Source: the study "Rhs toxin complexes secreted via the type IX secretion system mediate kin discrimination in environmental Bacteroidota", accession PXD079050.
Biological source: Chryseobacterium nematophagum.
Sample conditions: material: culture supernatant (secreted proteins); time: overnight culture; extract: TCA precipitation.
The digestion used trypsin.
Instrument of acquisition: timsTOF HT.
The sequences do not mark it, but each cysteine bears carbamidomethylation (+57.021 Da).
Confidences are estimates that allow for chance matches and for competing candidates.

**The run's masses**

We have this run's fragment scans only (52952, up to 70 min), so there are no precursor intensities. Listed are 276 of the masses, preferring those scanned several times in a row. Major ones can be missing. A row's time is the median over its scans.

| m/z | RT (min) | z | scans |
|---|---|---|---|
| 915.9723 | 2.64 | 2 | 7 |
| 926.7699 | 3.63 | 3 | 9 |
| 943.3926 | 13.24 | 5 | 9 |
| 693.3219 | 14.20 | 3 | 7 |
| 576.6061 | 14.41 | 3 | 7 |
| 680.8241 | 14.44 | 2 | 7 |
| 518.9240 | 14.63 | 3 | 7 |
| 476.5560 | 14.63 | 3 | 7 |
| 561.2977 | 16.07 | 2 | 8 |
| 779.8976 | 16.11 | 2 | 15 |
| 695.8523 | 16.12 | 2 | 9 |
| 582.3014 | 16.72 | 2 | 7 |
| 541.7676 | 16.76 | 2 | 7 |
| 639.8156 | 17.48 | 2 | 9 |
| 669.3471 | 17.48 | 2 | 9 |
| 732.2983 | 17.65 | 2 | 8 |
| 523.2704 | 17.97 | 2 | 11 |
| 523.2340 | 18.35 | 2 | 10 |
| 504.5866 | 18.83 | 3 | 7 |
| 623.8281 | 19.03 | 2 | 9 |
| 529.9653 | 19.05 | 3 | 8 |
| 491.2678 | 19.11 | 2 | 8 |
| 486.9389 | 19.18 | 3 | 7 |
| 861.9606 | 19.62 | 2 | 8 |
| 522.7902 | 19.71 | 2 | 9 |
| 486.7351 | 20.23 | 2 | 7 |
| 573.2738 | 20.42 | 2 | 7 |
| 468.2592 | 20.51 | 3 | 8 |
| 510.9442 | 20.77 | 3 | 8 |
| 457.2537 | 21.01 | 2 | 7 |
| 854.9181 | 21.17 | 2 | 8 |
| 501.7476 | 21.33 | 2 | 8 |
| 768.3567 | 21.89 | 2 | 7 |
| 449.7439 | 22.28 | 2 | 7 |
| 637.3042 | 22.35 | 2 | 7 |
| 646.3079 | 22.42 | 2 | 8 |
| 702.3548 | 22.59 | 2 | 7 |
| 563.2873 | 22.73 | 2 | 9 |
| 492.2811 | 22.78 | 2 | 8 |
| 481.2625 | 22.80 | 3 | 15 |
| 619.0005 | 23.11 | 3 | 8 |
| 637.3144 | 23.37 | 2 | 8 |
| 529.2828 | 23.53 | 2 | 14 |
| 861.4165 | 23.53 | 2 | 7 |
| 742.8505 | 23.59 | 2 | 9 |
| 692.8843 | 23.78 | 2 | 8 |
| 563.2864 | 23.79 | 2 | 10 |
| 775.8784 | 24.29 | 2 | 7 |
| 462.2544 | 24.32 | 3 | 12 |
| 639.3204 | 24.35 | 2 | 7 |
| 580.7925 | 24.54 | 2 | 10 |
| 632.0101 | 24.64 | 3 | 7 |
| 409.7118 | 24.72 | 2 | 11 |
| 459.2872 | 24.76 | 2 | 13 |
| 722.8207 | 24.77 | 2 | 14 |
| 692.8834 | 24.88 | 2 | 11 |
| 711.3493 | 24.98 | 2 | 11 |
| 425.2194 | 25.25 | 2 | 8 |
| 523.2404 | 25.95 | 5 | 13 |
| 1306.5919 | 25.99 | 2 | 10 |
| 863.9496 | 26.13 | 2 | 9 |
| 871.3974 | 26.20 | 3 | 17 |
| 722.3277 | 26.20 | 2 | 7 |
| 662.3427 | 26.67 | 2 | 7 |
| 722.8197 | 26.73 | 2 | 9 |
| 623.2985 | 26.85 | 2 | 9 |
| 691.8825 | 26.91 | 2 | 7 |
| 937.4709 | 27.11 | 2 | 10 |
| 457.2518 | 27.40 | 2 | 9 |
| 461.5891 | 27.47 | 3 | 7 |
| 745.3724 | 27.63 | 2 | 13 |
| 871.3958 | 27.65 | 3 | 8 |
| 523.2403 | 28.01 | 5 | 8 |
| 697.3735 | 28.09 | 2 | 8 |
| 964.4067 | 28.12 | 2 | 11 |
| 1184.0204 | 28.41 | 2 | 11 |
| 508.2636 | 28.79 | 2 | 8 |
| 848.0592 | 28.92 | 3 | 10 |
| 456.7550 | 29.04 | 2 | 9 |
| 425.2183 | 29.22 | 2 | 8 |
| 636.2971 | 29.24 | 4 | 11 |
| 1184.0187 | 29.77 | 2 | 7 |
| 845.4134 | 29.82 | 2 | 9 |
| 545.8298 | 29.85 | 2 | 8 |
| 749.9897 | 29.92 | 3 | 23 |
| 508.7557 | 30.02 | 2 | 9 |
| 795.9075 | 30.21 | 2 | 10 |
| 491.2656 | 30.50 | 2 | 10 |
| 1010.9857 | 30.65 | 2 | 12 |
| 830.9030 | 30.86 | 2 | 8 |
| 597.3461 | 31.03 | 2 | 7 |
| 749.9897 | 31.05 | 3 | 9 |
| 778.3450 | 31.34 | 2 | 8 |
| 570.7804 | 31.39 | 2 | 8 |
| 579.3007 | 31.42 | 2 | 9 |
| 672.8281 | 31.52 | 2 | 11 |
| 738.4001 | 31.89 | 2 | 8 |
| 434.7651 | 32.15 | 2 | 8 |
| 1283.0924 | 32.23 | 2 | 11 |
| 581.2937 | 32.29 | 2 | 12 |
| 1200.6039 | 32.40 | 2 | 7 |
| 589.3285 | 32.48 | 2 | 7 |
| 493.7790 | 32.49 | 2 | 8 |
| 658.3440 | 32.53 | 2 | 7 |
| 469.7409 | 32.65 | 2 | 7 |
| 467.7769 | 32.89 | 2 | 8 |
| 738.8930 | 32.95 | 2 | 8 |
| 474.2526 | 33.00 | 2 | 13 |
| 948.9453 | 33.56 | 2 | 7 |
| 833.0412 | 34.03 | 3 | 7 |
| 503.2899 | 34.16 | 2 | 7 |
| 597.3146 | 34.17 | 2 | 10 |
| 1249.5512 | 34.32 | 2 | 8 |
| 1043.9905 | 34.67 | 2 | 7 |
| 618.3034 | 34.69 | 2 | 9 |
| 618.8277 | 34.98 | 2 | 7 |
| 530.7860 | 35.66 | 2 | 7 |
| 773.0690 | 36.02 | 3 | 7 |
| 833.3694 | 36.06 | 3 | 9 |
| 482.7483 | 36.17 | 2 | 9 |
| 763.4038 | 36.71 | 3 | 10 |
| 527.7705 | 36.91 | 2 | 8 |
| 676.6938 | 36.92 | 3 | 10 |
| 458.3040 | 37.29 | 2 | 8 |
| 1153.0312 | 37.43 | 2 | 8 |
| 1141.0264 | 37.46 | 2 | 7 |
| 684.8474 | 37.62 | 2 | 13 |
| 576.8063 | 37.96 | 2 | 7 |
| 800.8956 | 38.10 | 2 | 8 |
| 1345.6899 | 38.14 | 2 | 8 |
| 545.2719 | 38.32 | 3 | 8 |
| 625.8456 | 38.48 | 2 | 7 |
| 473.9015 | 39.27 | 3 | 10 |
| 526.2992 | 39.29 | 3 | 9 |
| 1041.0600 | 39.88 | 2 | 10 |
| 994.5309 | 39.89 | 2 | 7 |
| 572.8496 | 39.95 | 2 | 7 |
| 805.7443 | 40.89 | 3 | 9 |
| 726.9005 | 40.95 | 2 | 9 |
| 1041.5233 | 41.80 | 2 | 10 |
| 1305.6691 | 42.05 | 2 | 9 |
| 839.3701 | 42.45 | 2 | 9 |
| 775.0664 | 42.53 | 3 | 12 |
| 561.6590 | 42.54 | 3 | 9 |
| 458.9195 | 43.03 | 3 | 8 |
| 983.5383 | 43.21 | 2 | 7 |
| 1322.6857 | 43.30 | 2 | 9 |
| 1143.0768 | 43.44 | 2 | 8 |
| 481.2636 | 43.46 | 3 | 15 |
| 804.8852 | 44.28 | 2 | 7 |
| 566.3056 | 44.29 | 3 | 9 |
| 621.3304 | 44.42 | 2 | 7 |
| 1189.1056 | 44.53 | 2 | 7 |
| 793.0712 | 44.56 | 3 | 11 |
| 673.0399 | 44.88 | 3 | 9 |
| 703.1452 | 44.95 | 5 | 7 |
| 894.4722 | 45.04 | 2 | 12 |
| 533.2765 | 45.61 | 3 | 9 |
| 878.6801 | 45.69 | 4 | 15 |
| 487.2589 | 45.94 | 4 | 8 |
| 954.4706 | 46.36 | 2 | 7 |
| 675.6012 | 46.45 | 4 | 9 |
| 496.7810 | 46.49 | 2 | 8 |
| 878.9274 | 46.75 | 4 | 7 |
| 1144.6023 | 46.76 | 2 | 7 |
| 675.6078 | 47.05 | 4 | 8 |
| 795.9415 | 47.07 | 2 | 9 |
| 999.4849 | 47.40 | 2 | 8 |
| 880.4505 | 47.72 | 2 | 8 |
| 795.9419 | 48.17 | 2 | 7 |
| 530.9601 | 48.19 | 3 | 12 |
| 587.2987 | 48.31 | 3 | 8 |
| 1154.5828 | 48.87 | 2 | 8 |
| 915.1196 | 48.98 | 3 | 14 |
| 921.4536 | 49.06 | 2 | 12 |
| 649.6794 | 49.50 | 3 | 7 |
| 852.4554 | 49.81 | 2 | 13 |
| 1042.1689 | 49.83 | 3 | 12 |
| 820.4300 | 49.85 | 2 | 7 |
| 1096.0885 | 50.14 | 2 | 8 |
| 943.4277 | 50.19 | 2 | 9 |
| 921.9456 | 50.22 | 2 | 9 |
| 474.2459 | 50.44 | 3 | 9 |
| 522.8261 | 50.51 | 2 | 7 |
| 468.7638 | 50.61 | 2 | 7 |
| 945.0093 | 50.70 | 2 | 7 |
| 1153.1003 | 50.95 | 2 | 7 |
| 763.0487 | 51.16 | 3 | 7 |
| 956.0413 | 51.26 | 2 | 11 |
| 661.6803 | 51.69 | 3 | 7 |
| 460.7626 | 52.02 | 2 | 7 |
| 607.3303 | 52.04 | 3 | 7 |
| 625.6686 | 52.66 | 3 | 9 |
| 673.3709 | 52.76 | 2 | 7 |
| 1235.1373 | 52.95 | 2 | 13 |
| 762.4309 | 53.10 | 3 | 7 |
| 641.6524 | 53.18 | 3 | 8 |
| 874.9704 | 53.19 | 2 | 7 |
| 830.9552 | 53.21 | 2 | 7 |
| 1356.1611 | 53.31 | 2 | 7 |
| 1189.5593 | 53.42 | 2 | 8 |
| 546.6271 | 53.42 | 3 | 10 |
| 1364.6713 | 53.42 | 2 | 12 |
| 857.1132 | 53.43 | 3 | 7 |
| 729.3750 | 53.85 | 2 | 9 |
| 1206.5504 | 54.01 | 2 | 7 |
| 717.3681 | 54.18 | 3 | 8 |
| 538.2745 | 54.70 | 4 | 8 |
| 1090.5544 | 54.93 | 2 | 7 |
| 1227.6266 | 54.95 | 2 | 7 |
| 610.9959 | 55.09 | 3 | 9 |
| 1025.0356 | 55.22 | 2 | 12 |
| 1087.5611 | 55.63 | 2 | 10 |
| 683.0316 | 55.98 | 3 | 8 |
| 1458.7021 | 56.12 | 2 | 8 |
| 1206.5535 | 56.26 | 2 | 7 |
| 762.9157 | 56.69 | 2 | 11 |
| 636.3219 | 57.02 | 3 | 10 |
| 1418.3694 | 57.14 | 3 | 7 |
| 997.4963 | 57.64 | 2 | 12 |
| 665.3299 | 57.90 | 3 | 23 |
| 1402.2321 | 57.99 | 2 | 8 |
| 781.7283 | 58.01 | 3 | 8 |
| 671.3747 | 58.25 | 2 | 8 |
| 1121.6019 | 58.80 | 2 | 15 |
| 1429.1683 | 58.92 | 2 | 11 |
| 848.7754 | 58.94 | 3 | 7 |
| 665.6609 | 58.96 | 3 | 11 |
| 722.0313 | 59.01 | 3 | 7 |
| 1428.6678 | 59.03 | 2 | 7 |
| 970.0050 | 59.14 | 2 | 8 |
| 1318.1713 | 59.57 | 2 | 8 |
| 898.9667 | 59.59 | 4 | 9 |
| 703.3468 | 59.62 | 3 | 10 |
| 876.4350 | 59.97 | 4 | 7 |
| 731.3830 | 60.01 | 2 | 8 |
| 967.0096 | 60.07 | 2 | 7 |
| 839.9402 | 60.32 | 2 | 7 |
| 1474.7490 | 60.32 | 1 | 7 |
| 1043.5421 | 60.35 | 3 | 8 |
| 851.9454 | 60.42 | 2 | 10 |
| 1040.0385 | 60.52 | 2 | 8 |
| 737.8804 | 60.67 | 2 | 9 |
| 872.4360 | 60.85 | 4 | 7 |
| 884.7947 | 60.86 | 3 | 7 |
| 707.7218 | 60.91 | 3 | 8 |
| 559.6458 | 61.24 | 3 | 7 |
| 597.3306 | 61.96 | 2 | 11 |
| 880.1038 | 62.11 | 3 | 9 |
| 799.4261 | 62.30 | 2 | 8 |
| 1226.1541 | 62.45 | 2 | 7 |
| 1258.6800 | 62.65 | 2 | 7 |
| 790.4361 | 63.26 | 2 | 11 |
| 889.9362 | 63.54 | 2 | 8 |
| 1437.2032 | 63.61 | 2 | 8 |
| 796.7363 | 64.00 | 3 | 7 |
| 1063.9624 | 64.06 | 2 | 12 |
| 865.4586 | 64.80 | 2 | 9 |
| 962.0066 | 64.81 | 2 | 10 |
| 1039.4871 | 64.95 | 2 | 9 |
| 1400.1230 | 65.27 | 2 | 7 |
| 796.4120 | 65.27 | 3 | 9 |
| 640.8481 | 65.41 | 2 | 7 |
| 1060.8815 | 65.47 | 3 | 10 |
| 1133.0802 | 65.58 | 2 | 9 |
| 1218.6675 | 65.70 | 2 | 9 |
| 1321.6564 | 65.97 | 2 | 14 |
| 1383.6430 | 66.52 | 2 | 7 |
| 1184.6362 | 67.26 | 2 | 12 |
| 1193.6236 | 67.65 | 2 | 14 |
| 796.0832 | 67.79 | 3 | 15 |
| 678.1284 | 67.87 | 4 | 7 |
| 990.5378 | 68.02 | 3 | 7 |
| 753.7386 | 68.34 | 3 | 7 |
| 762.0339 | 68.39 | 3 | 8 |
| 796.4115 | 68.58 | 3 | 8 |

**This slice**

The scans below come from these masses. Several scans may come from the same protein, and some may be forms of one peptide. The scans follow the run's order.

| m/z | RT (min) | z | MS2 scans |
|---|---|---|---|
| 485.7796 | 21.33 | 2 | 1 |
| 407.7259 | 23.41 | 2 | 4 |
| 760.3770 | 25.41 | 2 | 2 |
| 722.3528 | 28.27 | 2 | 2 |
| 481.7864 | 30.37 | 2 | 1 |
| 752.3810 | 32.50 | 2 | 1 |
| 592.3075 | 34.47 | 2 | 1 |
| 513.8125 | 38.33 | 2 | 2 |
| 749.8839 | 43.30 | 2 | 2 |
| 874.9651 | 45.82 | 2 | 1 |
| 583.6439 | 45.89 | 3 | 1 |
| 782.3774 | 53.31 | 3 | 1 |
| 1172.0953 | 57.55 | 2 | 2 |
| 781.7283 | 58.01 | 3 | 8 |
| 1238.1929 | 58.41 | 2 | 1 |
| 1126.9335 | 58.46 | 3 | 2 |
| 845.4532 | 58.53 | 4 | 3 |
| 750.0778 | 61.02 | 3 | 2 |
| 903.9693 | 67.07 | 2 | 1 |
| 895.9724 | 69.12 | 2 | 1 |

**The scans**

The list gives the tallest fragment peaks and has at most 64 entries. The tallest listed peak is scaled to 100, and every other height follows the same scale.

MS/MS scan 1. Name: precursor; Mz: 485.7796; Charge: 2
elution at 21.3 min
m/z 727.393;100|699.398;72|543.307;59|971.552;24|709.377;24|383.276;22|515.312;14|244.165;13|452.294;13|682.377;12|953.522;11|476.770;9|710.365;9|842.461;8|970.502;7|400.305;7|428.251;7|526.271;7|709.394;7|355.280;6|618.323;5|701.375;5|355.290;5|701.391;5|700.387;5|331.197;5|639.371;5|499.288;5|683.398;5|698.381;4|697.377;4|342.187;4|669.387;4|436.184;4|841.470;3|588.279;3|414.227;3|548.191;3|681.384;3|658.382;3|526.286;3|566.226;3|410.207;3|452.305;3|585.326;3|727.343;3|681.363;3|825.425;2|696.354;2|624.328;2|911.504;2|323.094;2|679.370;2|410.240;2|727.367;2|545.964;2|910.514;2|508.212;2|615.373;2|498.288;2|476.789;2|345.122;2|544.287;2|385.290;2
Annotated peaks: y2 +PK 244.165, y3 +S 331.197, y4 +P 428.251, y5 +C 588.279, b3 +RLL 383.276, b4 +C 543.307, b6 +PS 727.393, y4-H2O 410.240, b6-H2O 709.377, b6-NH3 710.365, a3 355.280, a4 515.312, a6 699.398, prec-H2O^2+ 476.770, internal CPS 345.122
Putative peptide: RLLCPSPK
Estimated confidence: 0.99
Could also be: none
Protein: 2,3-bisphosphoglycerate-independent phosphoglycerate mutase (gpmI, A0A3M7LCH8)

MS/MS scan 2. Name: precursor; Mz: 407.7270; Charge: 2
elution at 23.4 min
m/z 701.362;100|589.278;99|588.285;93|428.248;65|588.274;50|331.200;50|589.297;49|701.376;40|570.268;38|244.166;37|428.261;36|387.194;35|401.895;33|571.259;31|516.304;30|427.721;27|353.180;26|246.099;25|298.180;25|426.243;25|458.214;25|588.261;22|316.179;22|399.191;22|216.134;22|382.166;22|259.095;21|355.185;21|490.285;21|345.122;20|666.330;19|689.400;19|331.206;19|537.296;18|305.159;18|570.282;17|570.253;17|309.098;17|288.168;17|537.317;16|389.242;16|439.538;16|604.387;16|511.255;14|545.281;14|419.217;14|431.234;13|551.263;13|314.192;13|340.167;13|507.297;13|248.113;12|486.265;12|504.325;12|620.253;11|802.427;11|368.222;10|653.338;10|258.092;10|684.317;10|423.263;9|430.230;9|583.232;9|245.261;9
Relative to scan 1, the neutral mass is about 156.11 Da lighter. The peaks in common include that scan's y2, y3, y4 and y5.
Annotated peaks: y2 +PK 244.166, y3 +S 331.200, y4 +P 428.248, y5 +C 588.285, y6 +L 701.362, y5-H2O 570.268, y5-NH3 571.259, internal CPS 345.122
Putative peptide: LLCPSPK
Estimated confidence: 0.99
Could also be: none
Protein: 2,3-bisphosphoglycerate-independent phosphoglycerate mutase (gpmI, A0A3M7LCH8)

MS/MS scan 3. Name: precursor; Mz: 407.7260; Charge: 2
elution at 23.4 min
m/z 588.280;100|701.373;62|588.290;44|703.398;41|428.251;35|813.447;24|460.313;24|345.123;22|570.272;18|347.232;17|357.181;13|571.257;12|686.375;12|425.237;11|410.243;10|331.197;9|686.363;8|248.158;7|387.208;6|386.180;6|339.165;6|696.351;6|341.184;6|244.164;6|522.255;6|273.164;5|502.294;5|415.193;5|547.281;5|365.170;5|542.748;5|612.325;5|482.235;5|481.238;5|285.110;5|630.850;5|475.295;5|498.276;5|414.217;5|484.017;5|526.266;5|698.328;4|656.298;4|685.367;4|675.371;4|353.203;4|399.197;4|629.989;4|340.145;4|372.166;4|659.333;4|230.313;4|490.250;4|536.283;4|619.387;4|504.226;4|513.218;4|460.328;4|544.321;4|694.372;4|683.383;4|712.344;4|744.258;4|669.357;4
The same precursor as scan 2 and at about the same time. Recurring here: scan 2's y2, y3, y4, y5 and y6.
Annotated peaks: y2 +PK 244.164, y3 +S 331.197, y4 +P 428.251, y5 +C 588.280, y6 +L 701.373, b3 +LLC 387.208, y4-H2O 410.243, y5-H2O 570.272, y5-NH3 571.257, internal CPS 345.123
Putative peptide: LLCPSPK
Estimated confidence: 0.90
Could also be: none
Protein: 2,3-bisphosphoglycerate-independent phosphoglycerate mutase (gpmI, A0A3M7LCH8)

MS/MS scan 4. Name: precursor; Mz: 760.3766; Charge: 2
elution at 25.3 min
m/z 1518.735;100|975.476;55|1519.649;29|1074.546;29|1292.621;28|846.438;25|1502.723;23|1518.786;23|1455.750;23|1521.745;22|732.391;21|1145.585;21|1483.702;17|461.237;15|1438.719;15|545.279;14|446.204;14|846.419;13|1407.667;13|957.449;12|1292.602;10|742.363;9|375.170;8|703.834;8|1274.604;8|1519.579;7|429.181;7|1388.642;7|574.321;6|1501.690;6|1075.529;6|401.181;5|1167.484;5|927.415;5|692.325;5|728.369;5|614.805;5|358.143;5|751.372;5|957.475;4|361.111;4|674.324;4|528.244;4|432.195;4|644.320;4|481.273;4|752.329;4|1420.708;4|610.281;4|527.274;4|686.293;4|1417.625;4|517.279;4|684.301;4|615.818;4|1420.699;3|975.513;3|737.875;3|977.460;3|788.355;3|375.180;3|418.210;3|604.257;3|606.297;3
Annotated peaks: y4 461.237, y5 +L 574.321, y7 +GT 732.391, y8 +N 846.438, y9 +E 975.476, y10 +V 1074.546, y11 +A 1145.585, y12 +M(ox) 1292.621, y13^2+ +N 703.834, b3 +LNM(ox) 375.170, b4 +A 446.204, b5 +V 545.279, b6 +E 674.324, b7 +N 788.355, y9-H2O 957.475, y12-H2O 1274.604, y13-H2O 1388.642, b3-NH3 358.143, b4-NH3 429.181, b5-NH3 528.244, a4 418.210, a5 517.279, prec-H2O^2+ 751.372, internal NM(ox)AV 432.195
Putative peptide: LNM(ox)AVENGTLGQEK
Estimated confidence: 0.99
Could also be: none
Protein: 2,3-bisphosphoglycerate-independent phosphoglycerate mutase (gpmI, A0A3M7LCH8)

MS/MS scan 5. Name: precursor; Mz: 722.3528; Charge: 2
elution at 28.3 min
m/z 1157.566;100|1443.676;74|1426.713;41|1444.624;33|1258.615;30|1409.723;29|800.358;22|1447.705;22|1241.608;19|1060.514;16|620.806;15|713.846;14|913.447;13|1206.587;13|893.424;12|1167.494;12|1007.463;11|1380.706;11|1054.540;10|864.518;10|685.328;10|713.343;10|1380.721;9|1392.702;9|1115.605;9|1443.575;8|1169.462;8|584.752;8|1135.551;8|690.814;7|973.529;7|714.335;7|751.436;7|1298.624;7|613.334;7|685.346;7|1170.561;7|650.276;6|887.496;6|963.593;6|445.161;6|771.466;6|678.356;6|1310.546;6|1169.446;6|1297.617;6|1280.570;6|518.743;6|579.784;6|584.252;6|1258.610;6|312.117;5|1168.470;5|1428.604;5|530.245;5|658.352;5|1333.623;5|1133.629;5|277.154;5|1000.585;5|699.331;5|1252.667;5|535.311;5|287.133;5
Annotated peaks: y5 685.328, y6 +D 800.358, y7 +I 913.447, y8 +F 1060.514, y9 +P 1157.566, y10 +T 1258.615, b3 +ANT 287.133, y10-H2O^2+ 620.806, b11-NH3 1280.570, prec-H2O^2+ 713.343, prec-NH3^2+ 713.846
Putative peptide: ANTPFIDSCYKK
Estimated confidence: 0.99
Could also be: none
Protein: 2,3-bisphosphoglycerate-independent phosphoglycerate mutase (gpmI, A0A3M7LCH8)

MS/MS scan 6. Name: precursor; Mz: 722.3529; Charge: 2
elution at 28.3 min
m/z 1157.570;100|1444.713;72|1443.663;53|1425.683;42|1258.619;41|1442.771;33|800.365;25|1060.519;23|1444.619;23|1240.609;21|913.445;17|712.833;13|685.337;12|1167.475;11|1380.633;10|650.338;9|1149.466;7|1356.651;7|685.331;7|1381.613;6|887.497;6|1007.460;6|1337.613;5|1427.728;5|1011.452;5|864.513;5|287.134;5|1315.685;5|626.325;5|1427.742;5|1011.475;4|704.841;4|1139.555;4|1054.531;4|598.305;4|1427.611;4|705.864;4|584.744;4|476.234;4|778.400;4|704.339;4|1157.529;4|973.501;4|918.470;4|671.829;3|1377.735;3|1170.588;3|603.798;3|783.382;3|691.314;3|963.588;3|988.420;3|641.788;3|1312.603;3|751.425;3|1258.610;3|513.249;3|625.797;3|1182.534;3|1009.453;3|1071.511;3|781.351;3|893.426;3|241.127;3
Same precursor as scan 5 and at about the same time. Shared peaks include scan 5's b3, y5, y6, y7, y8, y9 and y10.
Annotated peaks: y4 598.305, y5 +S 685.331, y6 +D 800.365, y7 +I 913.445, y8 +F 1060.519, y9 +P 1157.570, y10 +T 1258.610, b3 +ANT 287.134, y9-H2O 1139.555, y10-H2O 1240.609, b5-H2O 513.249, b6-H2O 626.325, b9-H2O 988.420
Putative peptide: ANTPFIDSCYKK
Estimated confidence: 0.99
Could also be: none
Protein: 2,3-bisphosphoglycerate-independent phosphoglycerate mutase (gpmI, A0A3M7LCH8)

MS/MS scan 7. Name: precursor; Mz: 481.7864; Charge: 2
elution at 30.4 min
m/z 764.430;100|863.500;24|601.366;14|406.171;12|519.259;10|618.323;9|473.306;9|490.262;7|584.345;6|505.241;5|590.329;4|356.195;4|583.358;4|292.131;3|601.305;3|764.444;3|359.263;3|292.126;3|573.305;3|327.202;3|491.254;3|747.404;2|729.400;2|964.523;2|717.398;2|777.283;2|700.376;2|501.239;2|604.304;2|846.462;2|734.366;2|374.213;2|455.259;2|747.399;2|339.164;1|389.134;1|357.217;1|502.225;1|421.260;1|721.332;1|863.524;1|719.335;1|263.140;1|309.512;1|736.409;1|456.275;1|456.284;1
Annotated peaks: y3 +LVK 359.263, y4 +N 473.306, y5 +Q 601.366, y6 +Y 764.430, y7 +V 863.500, b4 490.262, b5 +N 604.304, b6 +L 717.398, y4-NH3 456.284, y5-NH3 584.345, y6-NH3 747.404, y7-NH3 846.462, b6-NH3 700.376, internal VY 263.140, internal YQ 292.126, internal NLV 327.202, internal YQN 406.171, internal QNLV 455.259, internal VYQN 505.241, internal YQNL 519.259
Putative peptide: VVYQNLVK
Estimated confidence: 0.99
Could also be: none
Protein: 2,3-bisphosphoglycerate-independent phosphoglycerate mutase (gpmI, A0A3M7LCH8)

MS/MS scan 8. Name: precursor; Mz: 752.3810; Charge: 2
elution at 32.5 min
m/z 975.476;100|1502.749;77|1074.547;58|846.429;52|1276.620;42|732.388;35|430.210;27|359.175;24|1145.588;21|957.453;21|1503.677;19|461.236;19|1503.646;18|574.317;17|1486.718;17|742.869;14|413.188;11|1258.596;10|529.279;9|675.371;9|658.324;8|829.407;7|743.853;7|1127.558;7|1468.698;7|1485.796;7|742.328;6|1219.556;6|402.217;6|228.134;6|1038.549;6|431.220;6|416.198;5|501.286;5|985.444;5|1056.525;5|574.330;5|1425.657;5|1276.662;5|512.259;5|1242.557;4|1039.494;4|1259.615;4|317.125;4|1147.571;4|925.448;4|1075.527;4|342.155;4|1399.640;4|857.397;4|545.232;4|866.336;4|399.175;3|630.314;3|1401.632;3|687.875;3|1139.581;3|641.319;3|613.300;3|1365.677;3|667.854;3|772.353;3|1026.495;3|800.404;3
Against scan 4, this peptide measures about 15.99 Da lighter. Recurring here: that scan's y4, y5, y7, y8, y9, y10 and y11. Shifted by that mass: scan 4's b3 to 359.175, b4 to 430.210, b5 to 529.279, b6 to 658.324, b7 to 772.353.
Annotated peaks: y4 461.236, y5 +L 574.317, y6 +T 675.371, y7 +G 732.388, y8 +N 846.429, y9 +E 975.476, y10 +V 1074.547, y11 +A 1145.588, y12 +M 1276.620, b2 +LN 228.134, b3 +M 359.175, b4 +A 430.210, b5 +V 529.279, b6 +E 658.324, b7 +N 772.353, y8-NH3 829.407, y9-H2O 957.453, y10-H2O 1056.525, y11-H2O 1127.558, y12-H2O 1258.596, b4-NH3 413.188, b5-NH3 512.259, b10-NH3 1026.495, a4 402.217, a5 501.286, prec-NH3^2+ 743.853, internal NMA 317.125, internal NMAV 416.198
Putative peptide: LNMAVENGTLGQEK
Estimated confidence: 0.98
Could also be: none
Protein: 2,3-bisphosphoglycerate-independent phosphoglycerate mutase (gpmI, A0A3M7LCH8)

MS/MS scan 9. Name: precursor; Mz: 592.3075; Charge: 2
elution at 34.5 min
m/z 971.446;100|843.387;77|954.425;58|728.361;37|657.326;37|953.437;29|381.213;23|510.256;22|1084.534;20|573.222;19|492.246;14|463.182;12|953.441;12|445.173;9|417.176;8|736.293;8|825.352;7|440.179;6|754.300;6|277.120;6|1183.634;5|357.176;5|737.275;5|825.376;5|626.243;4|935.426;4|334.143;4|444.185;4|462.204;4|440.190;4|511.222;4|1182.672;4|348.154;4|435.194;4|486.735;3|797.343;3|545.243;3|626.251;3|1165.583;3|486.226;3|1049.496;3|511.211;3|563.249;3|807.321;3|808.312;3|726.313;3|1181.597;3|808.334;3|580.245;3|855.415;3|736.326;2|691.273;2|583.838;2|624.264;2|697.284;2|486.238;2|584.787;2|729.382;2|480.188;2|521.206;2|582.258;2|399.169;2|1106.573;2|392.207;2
Annotated peaks: y3 +YAK 381.213, y4 +E 510.256, y5 +F 657.326, y6 +A 728.361, y7 +D 843.387, y8 +Q 971.446, y8^2+ 486.226, y9 +I 1084.534, y4-H2O 492.246, y7-H2O 825.376, y8-H2O 953.437, y8-NH3 954.425, internal FE 277.120, internal AFE 348.154, internal IQD 357.176, internal FEY 440.179, internal DAFE 463.182, internal AFEY 511.222
Putative peptide: VIQDAFEYAK
Estimated confidence: 0.99
Could also be: none
Protein: 2,3-bisphosphoglycerate-independent phosphoglycerate mutase (gpmI, A0A3M7LCH8)

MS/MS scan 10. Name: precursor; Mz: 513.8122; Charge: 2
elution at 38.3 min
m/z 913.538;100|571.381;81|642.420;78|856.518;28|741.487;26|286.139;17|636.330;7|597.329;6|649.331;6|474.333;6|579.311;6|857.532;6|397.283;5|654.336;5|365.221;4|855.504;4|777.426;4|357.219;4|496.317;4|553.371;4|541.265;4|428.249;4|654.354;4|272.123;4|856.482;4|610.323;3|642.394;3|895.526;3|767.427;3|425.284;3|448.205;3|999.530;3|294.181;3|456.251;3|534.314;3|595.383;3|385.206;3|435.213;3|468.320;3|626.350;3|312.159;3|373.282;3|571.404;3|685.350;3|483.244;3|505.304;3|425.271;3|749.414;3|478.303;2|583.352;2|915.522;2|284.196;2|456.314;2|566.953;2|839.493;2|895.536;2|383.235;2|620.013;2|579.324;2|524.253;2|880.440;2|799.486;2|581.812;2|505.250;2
Annotated peaks: y3 +ILK 373.282, y4 +T 474.333, y5 +P 571.381, y6 +A 642.420, y7 +V 741.487, y8 +D 856.518, y9 +G 913.538, b3 +LGD 286.139, b4 +V 385.206, b5 +A 456.251, b7 +PT 654.354, b8 +I 767.427, y4-H2O 456.314, y5-H2O 553.371, y8-NH3 839.493, y9-H2O 895.526, b7-H2O 636.330, b8-H2O 749.414, a5 428.249, a7 626.350, prec-NH3^2+ 505.304, internal GDV 272.123
Putative peptide: LGDVAPTILK
Estimated confidence: 0.99
Could also be: none
Protein: 2,3-bisphosphoglycerate-independent phosphoglycerate mutase (gpmI, A0A3M7LCH8)

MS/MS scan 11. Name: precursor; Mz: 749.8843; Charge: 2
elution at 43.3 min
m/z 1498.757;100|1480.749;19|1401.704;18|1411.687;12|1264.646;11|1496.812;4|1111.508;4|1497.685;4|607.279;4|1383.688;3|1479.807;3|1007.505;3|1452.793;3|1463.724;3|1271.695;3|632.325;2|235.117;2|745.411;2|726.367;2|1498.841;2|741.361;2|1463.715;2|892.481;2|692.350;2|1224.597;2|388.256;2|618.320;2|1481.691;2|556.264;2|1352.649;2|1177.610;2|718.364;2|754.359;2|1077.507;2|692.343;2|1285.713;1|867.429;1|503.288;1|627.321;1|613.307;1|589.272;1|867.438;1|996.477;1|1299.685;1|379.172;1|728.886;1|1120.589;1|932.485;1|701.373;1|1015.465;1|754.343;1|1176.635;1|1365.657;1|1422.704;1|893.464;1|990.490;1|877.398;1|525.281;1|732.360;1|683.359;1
Annotated peaks: y3 +LQK 388.256, y4 +D 503.288, y5 +E 632.325, y6 +I 745.411, y7 +F 892.481, y8 +D 1007.505, y9 +I 1120.589, y10 +G 1177.610, y11 +S 1264.646, y12 +H 1401.704, b2 +PH 235.117, b4 +SG 379.172, b6 +ID 607.279, b7 +F 754.359, b8 +I 867.438, b9 +E 996.477, b10 +D 1111.508, b10^2+ 556.264, b11 +L 1224.597, b12 +Q 1352.649, y8-NH3 990.490, y12-H2O 1383.688, y12-H2O^2+ 692.350, b6-H2O 589.272, prec-NH3^2+ 741.361, prec 1498.757
Putative peptide: PHSGIDFIEDLQK
Estimated confidence: 0.99
Could also be: none
Protein: 2,3-bisphosphoglycerate-independent phosphoglycerate mutase (gpmI, A0A3M7LCH8)

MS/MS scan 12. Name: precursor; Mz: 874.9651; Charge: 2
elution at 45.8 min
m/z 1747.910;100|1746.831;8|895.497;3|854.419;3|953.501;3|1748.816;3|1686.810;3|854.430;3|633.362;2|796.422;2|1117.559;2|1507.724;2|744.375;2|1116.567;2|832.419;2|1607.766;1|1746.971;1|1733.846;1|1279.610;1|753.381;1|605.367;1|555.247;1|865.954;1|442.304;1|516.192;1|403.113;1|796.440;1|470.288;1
Annotated peaks: y6 753.381, y7 +T 854.430, y8 +V 953.501, y9 +Y 1116.567, y10 +Y 1279.610, y12 +DL 1507.724, b5 633.362, b6 +Y 796.422, b7 +V 895.497, a5 605.367, prec-H2O^2+ 865.954
Putative peptide: KLDLYYVTLTNYDK
Estimated confidence: 0.90
Could also be: none
Protein: 2,3-bisphosphoglycerate-independent phosphoglycerate mutase (gpmI, A0A3M7LCH8)

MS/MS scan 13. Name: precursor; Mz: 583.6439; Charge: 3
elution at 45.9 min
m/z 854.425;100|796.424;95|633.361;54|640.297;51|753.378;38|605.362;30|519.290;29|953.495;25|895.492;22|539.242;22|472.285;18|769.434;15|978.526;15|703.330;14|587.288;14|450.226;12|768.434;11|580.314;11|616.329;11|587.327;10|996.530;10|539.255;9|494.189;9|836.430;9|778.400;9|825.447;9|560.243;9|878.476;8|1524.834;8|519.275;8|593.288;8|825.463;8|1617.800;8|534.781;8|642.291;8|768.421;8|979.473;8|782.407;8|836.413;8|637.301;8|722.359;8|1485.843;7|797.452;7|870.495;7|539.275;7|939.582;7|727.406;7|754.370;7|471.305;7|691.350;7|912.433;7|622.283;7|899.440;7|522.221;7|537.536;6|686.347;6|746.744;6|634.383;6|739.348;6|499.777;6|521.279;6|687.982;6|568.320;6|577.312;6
The same neutral mass as scan 12, at another charge and at about the same time. Shared peaks include scan 12's b5, b6, b7, y6, y7 and y8.
Annotated peaks: y4 539.242, y5 +T 640.297, y6 +L 753.378, y7 +T 854.425, y8 +V 953.495, y12^2+ 754.370, b5 633.361, b6 +Y 796.424, b7 +V 895.492, y4-NH3 522.221, y5-H2O 622.283, y7-H2O 836.413, b5-NH3 616.329, b8-H2O 978.526, a5 605.362, a6 768.434, internal TNYD 494.189
Putative peptide: KLDLYYVTLTNYDK
Estimated confidence: 0.99
Could also be: none
Protein: 2,3-bisphosphoglycerate-independent phosphoglycerate mutase (gpmI, A0A3M7LCH8)

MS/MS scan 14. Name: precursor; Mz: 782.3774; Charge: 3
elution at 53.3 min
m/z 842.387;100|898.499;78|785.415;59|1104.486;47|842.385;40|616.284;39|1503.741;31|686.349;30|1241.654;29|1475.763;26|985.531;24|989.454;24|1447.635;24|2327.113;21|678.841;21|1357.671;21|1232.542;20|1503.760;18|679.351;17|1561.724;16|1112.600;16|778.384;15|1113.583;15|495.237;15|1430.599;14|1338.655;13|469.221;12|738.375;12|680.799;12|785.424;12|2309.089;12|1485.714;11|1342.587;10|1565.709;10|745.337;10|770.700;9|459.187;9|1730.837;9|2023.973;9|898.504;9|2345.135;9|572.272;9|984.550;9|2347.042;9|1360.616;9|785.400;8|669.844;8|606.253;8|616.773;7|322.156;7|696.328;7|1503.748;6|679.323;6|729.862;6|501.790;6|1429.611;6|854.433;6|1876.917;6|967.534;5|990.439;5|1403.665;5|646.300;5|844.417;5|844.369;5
Annotated peaks: y2 +M(ox)R 322.156, y3 +F 469.221, y4 +F 616.284, y5 +E 745.337, y6 +P 842.387, y7 +F 989.454, y7^2+ 495.237, y8 +D 1104.486, y9 +Q 1232.542, y9^2+ 616.773, y10 +Q 1360.616, y10^2+ 680.799, y11 +S 1447.635, b6 686.349, b7 +V 785.415, b8 +L 898.499, b9 +S 985.531, b10 +Q 1113.583, b11 +Q 1241.654, b12^2+ +D 678.841, b13 +F 1503.741, b16 +PEF 1876.917, b17 +F 2023.973, y6-CH4SO 778.384, y10-H2O 1342.587, y11-H2O 1429.611, y11-NH3 1430.599, b9-H2O 967.534, b12-H2O 1338.655, b12-H2O^2+ 669.844, b13-H2O 1485.714, prec 2345.135
Putative peptide: GREITEVLSQQDFPEFFM(ox)R
Estimated confidence: 0.99
Could also be: none
Protein: 2,3-bisphosphoglycerate-independent phosphoglycerate mutase (gpmI, A0A3M7LCH8)

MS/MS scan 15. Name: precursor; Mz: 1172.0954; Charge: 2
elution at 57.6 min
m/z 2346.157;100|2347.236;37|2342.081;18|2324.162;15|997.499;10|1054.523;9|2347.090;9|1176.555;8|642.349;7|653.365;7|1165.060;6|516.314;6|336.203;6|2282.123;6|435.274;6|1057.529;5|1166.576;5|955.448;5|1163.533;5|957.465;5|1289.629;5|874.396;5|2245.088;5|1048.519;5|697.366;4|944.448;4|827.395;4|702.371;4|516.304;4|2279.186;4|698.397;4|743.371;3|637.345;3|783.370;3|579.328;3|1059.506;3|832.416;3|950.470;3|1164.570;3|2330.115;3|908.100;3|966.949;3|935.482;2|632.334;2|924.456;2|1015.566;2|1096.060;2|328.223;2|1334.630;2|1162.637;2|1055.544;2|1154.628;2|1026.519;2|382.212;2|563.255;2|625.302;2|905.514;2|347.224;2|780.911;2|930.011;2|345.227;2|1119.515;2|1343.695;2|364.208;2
Annotated peaks: y4 516.314, y6 +GE 702.371, y9 +NTM 1048.519, y10 +Q 1176.555, y11 +L 1289.629, b3 +VHV 336.203, b4 +V 435.274, b6 +FD 697.366, b8 +EE 955.448, b9 +V 1054.523, a9 1026.519
Putative peptide: VHVVFDEEVLQNTMGEVLER
Estimated confidence: 0.90
Could also be: none
Protein: 2,3-bisphosphoglycerate-independent phosphoglycerate mutase (gpmI, A0A3M7LCH8)

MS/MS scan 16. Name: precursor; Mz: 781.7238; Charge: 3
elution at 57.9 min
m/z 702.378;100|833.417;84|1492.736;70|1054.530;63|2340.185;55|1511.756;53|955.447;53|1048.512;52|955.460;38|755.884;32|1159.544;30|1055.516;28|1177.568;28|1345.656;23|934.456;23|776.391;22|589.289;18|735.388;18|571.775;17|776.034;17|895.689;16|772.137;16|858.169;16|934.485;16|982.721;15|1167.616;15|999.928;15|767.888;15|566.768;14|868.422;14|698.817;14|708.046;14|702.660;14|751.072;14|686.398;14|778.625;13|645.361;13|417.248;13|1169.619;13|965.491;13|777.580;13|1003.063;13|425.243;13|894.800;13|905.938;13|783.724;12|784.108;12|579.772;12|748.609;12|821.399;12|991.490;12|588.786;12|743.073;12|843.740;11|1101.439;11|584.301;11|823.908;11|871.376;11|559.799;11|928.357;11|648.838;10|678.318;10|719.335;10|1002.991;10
The same neutral mass as scan 15, at another charge and at about the same time. Recurring here: scan 15's b8, b9, y6 and y9.
Annotated peaks: y3 +LER 417.248, y5 +EV 645.361, y6 +G 702.378, y7 +M 833.417, y8 +T 934.456, y9 +N 1048.512, y10^2+ +Q 588.786, y14^2+ 823.908, b8 955.447, b9 +V 1054.530, b10 +L 1167.616, b10^2+ 584.301, b13^2+ +QNT 755.884, b14^2+ +M 821.399, y10-NH3 1159.544, y10-H2O^2+ 579.772, b13-H2O 1492.736, b17-NH3^2+ 955.460
Putative peptide: VHVVFDEEVLQNTMGEVLER
Estimated confidence: 0.99
Could also be: none
Protein: 2,3-bisphosphoglycerate-independent phosphoglycerate mutase (gpmI, A0A3M7LCH8)

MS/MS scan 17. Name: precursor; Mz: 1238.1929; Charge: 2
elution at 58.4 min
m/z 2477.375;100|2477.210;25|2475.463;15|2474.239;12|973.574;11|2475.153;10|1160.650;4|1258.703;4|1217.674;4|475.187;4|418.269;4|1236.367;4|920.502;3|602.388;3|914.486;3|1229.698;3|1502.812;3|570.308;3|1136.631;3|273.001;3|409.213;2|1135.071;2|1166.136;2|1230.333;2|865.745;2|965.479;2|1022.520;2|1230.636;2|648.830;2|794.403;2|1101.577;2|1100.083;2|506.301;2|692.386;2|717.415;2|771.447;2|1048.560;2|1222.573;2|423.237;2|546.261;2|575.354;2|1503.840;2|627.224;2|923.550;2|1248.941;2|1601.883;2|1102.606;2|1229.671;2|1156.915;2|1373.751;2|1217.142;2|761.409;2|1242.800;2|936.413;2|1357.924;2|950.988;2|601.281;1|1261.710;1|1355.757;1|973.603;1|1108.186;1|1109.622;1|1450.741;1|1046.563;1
Annotated peaks: y4 418.269, y6 +AL 602.388, y7 +D 717.415, y11 1160.650, y12 +G 1217.674, y14 +GV 1373.751, y15 +E 1502.812, y16 +V 1601.883, b5 575.354, b7 +DA 761.409, b9 +LV 973.574, b10 +E 1102.606, b12 +GV 1258.703, y14-H2O 1355.757, b22-NH3^2+ 1100.083, prec-NH3^2+ 1229.671
Putative peptide: VKLAYDALVEGVGLQTTDALSAIK
Estimated confidence: 0.90
Could also be: none
Protein: 2,3-bisphosphoglycerate-independent phosphoglycerate mutase (gpmI, A0A3M7LCH8)

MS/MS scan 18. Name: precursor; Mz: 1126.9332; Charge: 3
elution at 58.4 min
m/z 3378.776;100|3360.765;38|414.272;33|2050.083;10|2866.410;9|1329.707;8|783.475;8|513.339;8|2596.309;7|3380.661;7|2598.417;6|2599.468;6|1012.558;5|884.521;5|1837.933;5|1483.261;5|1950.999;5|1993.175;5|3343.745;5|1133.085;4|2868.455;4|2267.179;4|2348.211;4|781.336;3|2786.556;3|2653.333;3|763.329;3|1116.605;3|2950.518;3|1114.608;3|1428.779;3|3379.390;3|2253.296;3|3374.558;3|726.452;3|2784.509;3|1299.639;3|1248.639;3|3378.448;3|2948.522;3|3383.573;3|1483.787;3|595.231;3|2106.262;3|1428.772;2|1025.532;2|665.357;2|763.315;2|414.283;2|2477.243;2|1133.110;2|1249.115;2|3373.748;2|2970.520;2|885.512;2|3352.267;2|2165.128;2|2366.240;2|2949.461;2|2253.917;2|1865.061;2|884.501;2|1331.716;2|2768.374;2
Annotated peaks: y4 414.272, y5 +V 513.339, y7 +NV 726.452, y8 +G 783.475, y9 +T 884.521, y11 +TE 1114.608, y13 +NT 1329.707, y13^2+ 665.357, y14 +V 1428.772, y18 1865.061, y19 +K 1993.175, y20 +I 2106.262, y21 +F 2253.296, y24 +TDE 2598.417, y26 +SV 2784.509, b5 595.231, b7 +SV 781.336, b16 1837.933, b17 +L 1950.999, b18 +V 2050.083, b18^2+ 1025.532, b20^2+ +NT 1133.085, b21 +T 2366.240, b23 +ET 2596.309, b24 +G 2653.333, b26 +NV 2866.410, b27^2+ +V 1483.261, b7-H2O 763.329, b21-H2O 2348.211, b22-H2O 2477.243, b27-NH3 2948.522, prec 3378.776
Putative peptide: TSYNESVTDEFIKPIILVNTTETGNVVPVAK
Estimated confidence: 0.99
Could also be: none
Protein: 2,3-bisphosphoglycerate-independent phosphoglycerate mutase (gpmI, A0A3M7LCH8)

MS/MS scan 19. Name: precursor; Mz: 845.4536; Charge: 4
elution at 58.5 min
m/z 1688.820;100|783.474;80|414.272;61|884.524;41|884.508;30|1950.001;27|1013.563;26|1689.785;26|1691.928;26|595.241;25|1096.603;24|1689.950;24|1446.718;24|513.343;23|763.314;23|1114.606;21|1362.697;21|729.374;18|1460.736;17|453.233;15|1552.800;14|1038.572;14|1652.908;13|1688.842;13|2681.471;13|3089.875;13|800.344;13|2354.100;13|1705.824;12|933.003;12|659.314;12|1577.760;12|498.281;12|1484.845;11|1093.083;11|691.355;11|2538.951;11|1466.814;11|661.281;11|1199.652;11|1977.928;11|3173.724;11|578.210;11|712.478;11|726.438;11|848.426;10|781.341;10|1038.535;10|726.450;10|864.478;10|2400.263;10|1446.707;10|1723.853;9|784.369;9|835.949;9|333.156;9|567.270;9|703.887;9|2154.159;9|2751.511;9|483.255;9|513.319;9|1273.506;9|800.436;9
The same neutral mass as scan 18, in a different charge state and at about the same time. Recurring here: that scan's b5, b7, y4, y5, y7, y8, y9 and y11.
Annotated peaks: y4 414.272, y5 +V 513.343, y7 +NV 726.450, y8 +G 783.474, y9 +T 884.524, y10 +E 1013.563, y11 +T 1114.606, y17^2+ 884.508, b5 595.241, b7 +SV 781.341, b11 1273.506, y10-H2O^2+ 498.281, y11-H2O 1096.603, y29-NH3 3173.724, b5-NH3 578.210, b7-H2O 763.314
Putative peptide: TSYNESVTDEFIKPIILVNTTETGNVVPVAK
Estimated confidence: 0.90
Could also be: none
Protein: 2,3-bisphosphoglycerate-independent phosphoglycerate mutase (gpmI, A0A3M7LCH8)

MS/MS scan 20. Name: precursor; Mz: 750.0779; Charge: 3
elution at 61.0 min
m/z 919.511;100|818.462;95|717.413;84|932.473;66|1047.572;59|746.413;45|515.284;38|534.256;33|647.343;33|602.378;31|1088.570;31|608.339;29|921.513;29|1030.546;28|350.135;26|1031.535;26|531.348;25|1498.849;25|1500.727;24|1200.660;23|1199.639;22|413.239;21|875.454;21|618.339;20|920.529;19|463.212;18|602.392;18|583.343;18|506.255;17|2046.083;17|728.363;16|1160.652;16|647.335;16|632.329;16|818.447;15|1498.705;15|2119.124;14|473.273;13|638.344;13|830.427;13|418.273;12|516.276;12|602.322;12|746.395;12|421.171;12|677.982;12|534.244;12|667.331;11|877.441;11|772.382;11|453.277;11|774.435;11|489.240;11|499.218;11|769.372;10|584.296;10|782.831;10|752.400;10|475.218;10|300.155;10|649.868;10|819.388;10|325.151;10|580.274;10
Against scan 17, this peptide measures about 227.16 Da lighter. The peaks in common include scan 17's y4, y6, y7 and y11. Shifted by that mass: scan 17's b7 to 534.256 (b5 here), b9 to 746.413 (b7 here), b10 to 875.454 (b8 here), b12 to 1031.535 (b10 here).
Annotated peaks: y4 418.273, y5 +L 531.348, y6 +A 602.392, y7 +D 717.413, y8 +T 818.462, y9 +T 919.511, y10 +Q 1047.572, y11 +L 1160.652, b4 463.212, b5 +A 534.256, b6 +L 647.343, b7 +V 746.413, b8 +E 875.454, b9 +G 932.473, b10 +V 1031.535, b11 +G 1088.570, y10-NH3 1030.546, y10-H2O^2+ 515.284, y12-NH3 1200.660, y13-H2O^2+ 649.868, y20-H2O 2046.083, internal DAL 300.155, internal AYD 350.135, internal ALVE 413.239, internal AYDA 421.171
Putative peptide: LAYDALVEGVGLQTTDALSAIK
Estimated confidence: 0.99
Could also be: none
Protein: 2,3-bisphosphoglycerate-independent phosphoglycerate mutase (gpmI, A0A3M7LCH8)

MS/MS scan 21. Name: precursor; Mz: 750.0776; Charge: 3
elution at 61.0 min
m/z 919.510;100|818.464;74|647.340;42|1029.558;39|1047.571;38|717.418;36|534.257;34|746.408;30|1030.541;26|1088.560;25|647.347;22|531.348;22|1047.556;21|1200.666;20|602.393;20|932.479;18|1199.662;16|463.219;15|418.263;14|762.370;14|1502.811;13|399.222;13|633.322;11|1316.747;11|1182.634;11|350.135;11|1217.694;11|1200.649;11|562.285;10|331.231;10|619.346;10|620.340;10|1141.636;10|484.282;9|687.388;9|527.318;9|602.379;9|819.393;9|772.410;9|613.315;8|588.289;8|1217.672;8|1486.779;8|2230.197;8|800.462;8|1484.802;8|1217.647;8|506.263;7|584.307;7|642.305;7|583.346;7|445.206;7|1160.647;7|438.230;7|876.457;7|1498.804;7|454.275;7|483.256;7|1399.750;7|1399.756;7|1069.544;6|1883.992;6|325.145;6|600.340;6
Same precursor as scan 20 and at about the same time. The peaks in common include scan 20's y4, y5, y6, y7, y8, y9, y10 and y11.
Annotated peaks: y3 +AIK 331.231, y4 +S 418.263, y5 +L 531.348, y6 +A 602.393, y7 +D 717.418, y8 +T 818.464, y9 +T 919.510, y10 +Q 1047.571, y11 +L 1160.647, y12 +G 1217.672, y13 +V 1316.747, y14^2+ +G 687.388, y15 +E 1502.811, b4 463.219, b5 +A 534.257, b6 +L 647.340, b7 +V 746.408, b9 +EG 932.479, b11 +VG 1088.560, y8-H2O 800.462, y10-H2O 1029.558, y10-NH3 1030.541, y12-H2O 1199.662, y12-NH3 1200.649, y12-H2O^2+ 600.340, y15-H2O 1484.802, y19-NH3 1883.992, b4-H2O 445.206, a5 506.263, a6 619.346, internal AYD 350.135, internal DALV 399.222, y12-H2O isotope 1200.666
Putative peptide: LAYDALVEGVGLQTTDALSAIK
Estimated confidence: 0.99
Could also be: none
Protein: 2,3-bisphosphoglycerate-independent phosphoglycerate mutase (gpmI, A0A3M7LCH8)

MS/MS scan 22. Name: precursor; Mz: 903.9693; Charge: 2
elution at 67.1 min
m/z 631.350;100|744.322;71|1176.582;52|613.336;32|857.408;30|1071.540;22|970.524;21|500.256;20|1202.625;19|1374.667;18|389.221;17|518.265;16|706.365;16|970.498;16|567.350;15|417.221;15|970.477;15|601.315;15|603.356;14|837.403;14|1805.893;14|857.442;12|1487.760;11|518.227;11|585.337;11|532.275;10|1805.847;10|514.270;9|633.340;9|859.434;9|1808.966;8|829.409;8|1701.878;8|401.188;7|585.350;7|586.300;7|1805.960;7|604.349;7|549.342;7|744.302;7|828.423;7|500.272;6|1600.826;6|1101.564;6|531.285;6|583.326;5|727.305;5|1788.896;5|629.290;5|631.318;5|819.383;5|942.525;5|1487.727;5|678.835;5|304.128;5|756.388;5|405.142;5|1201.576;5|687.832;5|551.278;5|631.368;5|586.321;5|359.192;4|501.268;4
Annotated peaks: y7 706.365, y8 +M 837.403, y11 +PEI 1176.582, b3 +VM(ox)G 304.128, b4 +I 417.221, b5 +T 518.265, b6 +I 631.350, b8 +PE 857.442, b9 +I 970.524, b10 +M 1101.564, b11 +T 1202.625, b13 +GD 1374.667, b14 +I 1487.760, b15 +L 1600.826, b16 +T 1701.878, y8-H2O 819.383, b5-H2O 500.256, b6-CH4SO 567.350, b6-H2O 613.336, a4 389.221, a6 603.356, internal MTGD 405.142
Putative peptide: VM(ox)GITIPEIMTGDILTS
Estimated confidence: 0.99
Could also be: none
Protein: 2,3-bisphosphoglycerate-independent phosphoglycerate mutase (gpmI, A0A3M7LCH8)

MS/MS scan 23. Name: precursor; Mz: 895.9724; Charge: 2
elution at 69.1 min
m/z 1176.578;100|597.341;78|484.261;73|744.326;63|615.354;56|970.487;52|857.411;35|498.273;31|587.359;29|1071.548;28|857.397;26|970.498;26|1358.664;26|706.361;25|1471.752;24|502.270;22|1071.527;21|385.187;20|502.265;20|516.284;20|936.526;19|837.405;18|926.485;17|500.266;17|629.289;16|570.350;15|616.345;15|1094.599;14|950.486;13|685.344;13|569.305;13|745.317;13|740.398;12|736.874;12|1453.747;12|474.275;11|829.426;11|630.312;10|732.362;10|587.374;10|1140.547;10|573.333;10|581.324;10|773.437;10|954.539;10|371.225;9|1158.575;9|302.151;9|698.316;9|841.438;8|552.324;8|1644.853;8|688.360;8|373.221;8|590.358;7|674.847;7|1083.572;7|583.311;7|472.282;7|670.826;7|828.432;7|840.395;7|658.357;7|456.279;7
Against scan 22, the neutral mass is about 15.99 Da lighter. Recurring here: scan 22's y7, y8 and y11. Moved by the same mass: scan 22's b5 to 502.270, b6 to 615.354, b8 to 841.438, b9 to 954.539, b13 to 1358.664.
Annotated peaks: y7 706.361, y8 +M 837.405, y9 +I 950.486, y11 +PE 1176.578, b5 502.270, b6 +I 615.354, b8 +PE 841.438, b9 +I 954.539, b13 1358.664, b14 +I 1471.752, y7-H2O 688.360, y11-H2O 1158.575, b5-H2O 484.261, b6-H2O 597.341, b9-H2O 936.526, b14-H2O 1453.747, a5 474.275, a6 587.359, internal MGI 302.151
Putative peptide: VMGITIPEIMTGDILTS
Estimated confidence: 0.90
Could also be: none
Protein: 2,3-bisphosphoglycerate-independent phosphoglycerate mutase (gpmI, A0A3M7LCH8)

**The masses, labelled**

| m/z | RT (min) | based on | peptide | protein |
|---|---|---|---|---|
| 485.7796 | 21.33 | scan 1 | RLLCPSPK | gpmI |
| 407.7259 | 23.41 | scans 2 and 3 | LLCPSPK | gpmI |
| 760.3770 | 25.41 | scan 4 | LNM(ox)AVENGTLGQEK | gpmI |
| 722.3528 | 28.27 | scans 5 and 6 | ANTPFIDSCYKK | gpmI |
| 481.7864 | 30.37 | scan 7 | VVYQNLVK | gpmI |
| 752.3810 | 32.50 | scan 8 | LNMAVENGTLGQEK | gpmI |
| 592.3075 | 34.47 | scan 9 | VIQDAFEYAK | gpmI |
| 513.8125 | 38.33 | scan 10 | LGDVAPTILK | gpmI |
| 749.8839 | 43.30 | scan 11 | PHSGIDFIEDLQK | gpmI |
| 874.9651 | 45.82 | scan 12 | KLDLYYVTLTNYDK | gpmI |
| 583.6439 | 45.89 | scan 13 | KLDLYYVTLTNYDK | gpmI |
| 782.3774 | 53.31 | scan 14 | GREITEVLSQQDFPEFFM(ox)R | gpmI |
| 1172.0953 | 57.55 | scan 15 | VHVVFDEEVLQNTMGEVLER | gpmI |
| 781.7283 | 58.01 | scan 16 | VHVVFDEEVLQNTMGEVLER | gpmI |
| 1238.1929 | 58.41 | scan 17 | VKLAYDALVEGVGLQTTDALSAIK | gpmI |
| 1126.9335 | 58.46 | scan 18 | TSYNESVTDEFIKPIILVNTTETGNVVPVAK | gpmI |
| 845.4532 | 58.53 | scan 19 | TSYNESVTDEFIKPIILVNTTETGNVVPVAK | gpmI |
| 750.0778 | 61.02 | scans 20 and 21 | LAYDALVEGVGLQTTDALSAIK | gpmI |
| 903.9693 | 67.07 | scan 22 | VM(ox)GITIPEIMTGDILTS | gpmI |
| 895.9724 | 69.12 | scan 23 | VMGITIPEIMTGDILTS | gpmI |

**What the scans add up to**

- Scans 1, 2, 3, 4, 5, 6, 7, 8, 9, 10, 11, 12, 13, 14, 15, 16, 17, 18, 19, 20, 21, 22 and 23: 15 peptides of 2,3-bisphosphoglycerate-independent phosphoglycerate mutase (gpmI, A0A3M7LCH8). These scans cover residues 27-38, 73-104, 157-169, 197-251, 268-300, 305-324, 358-365 and 487-513 of its 513 residues.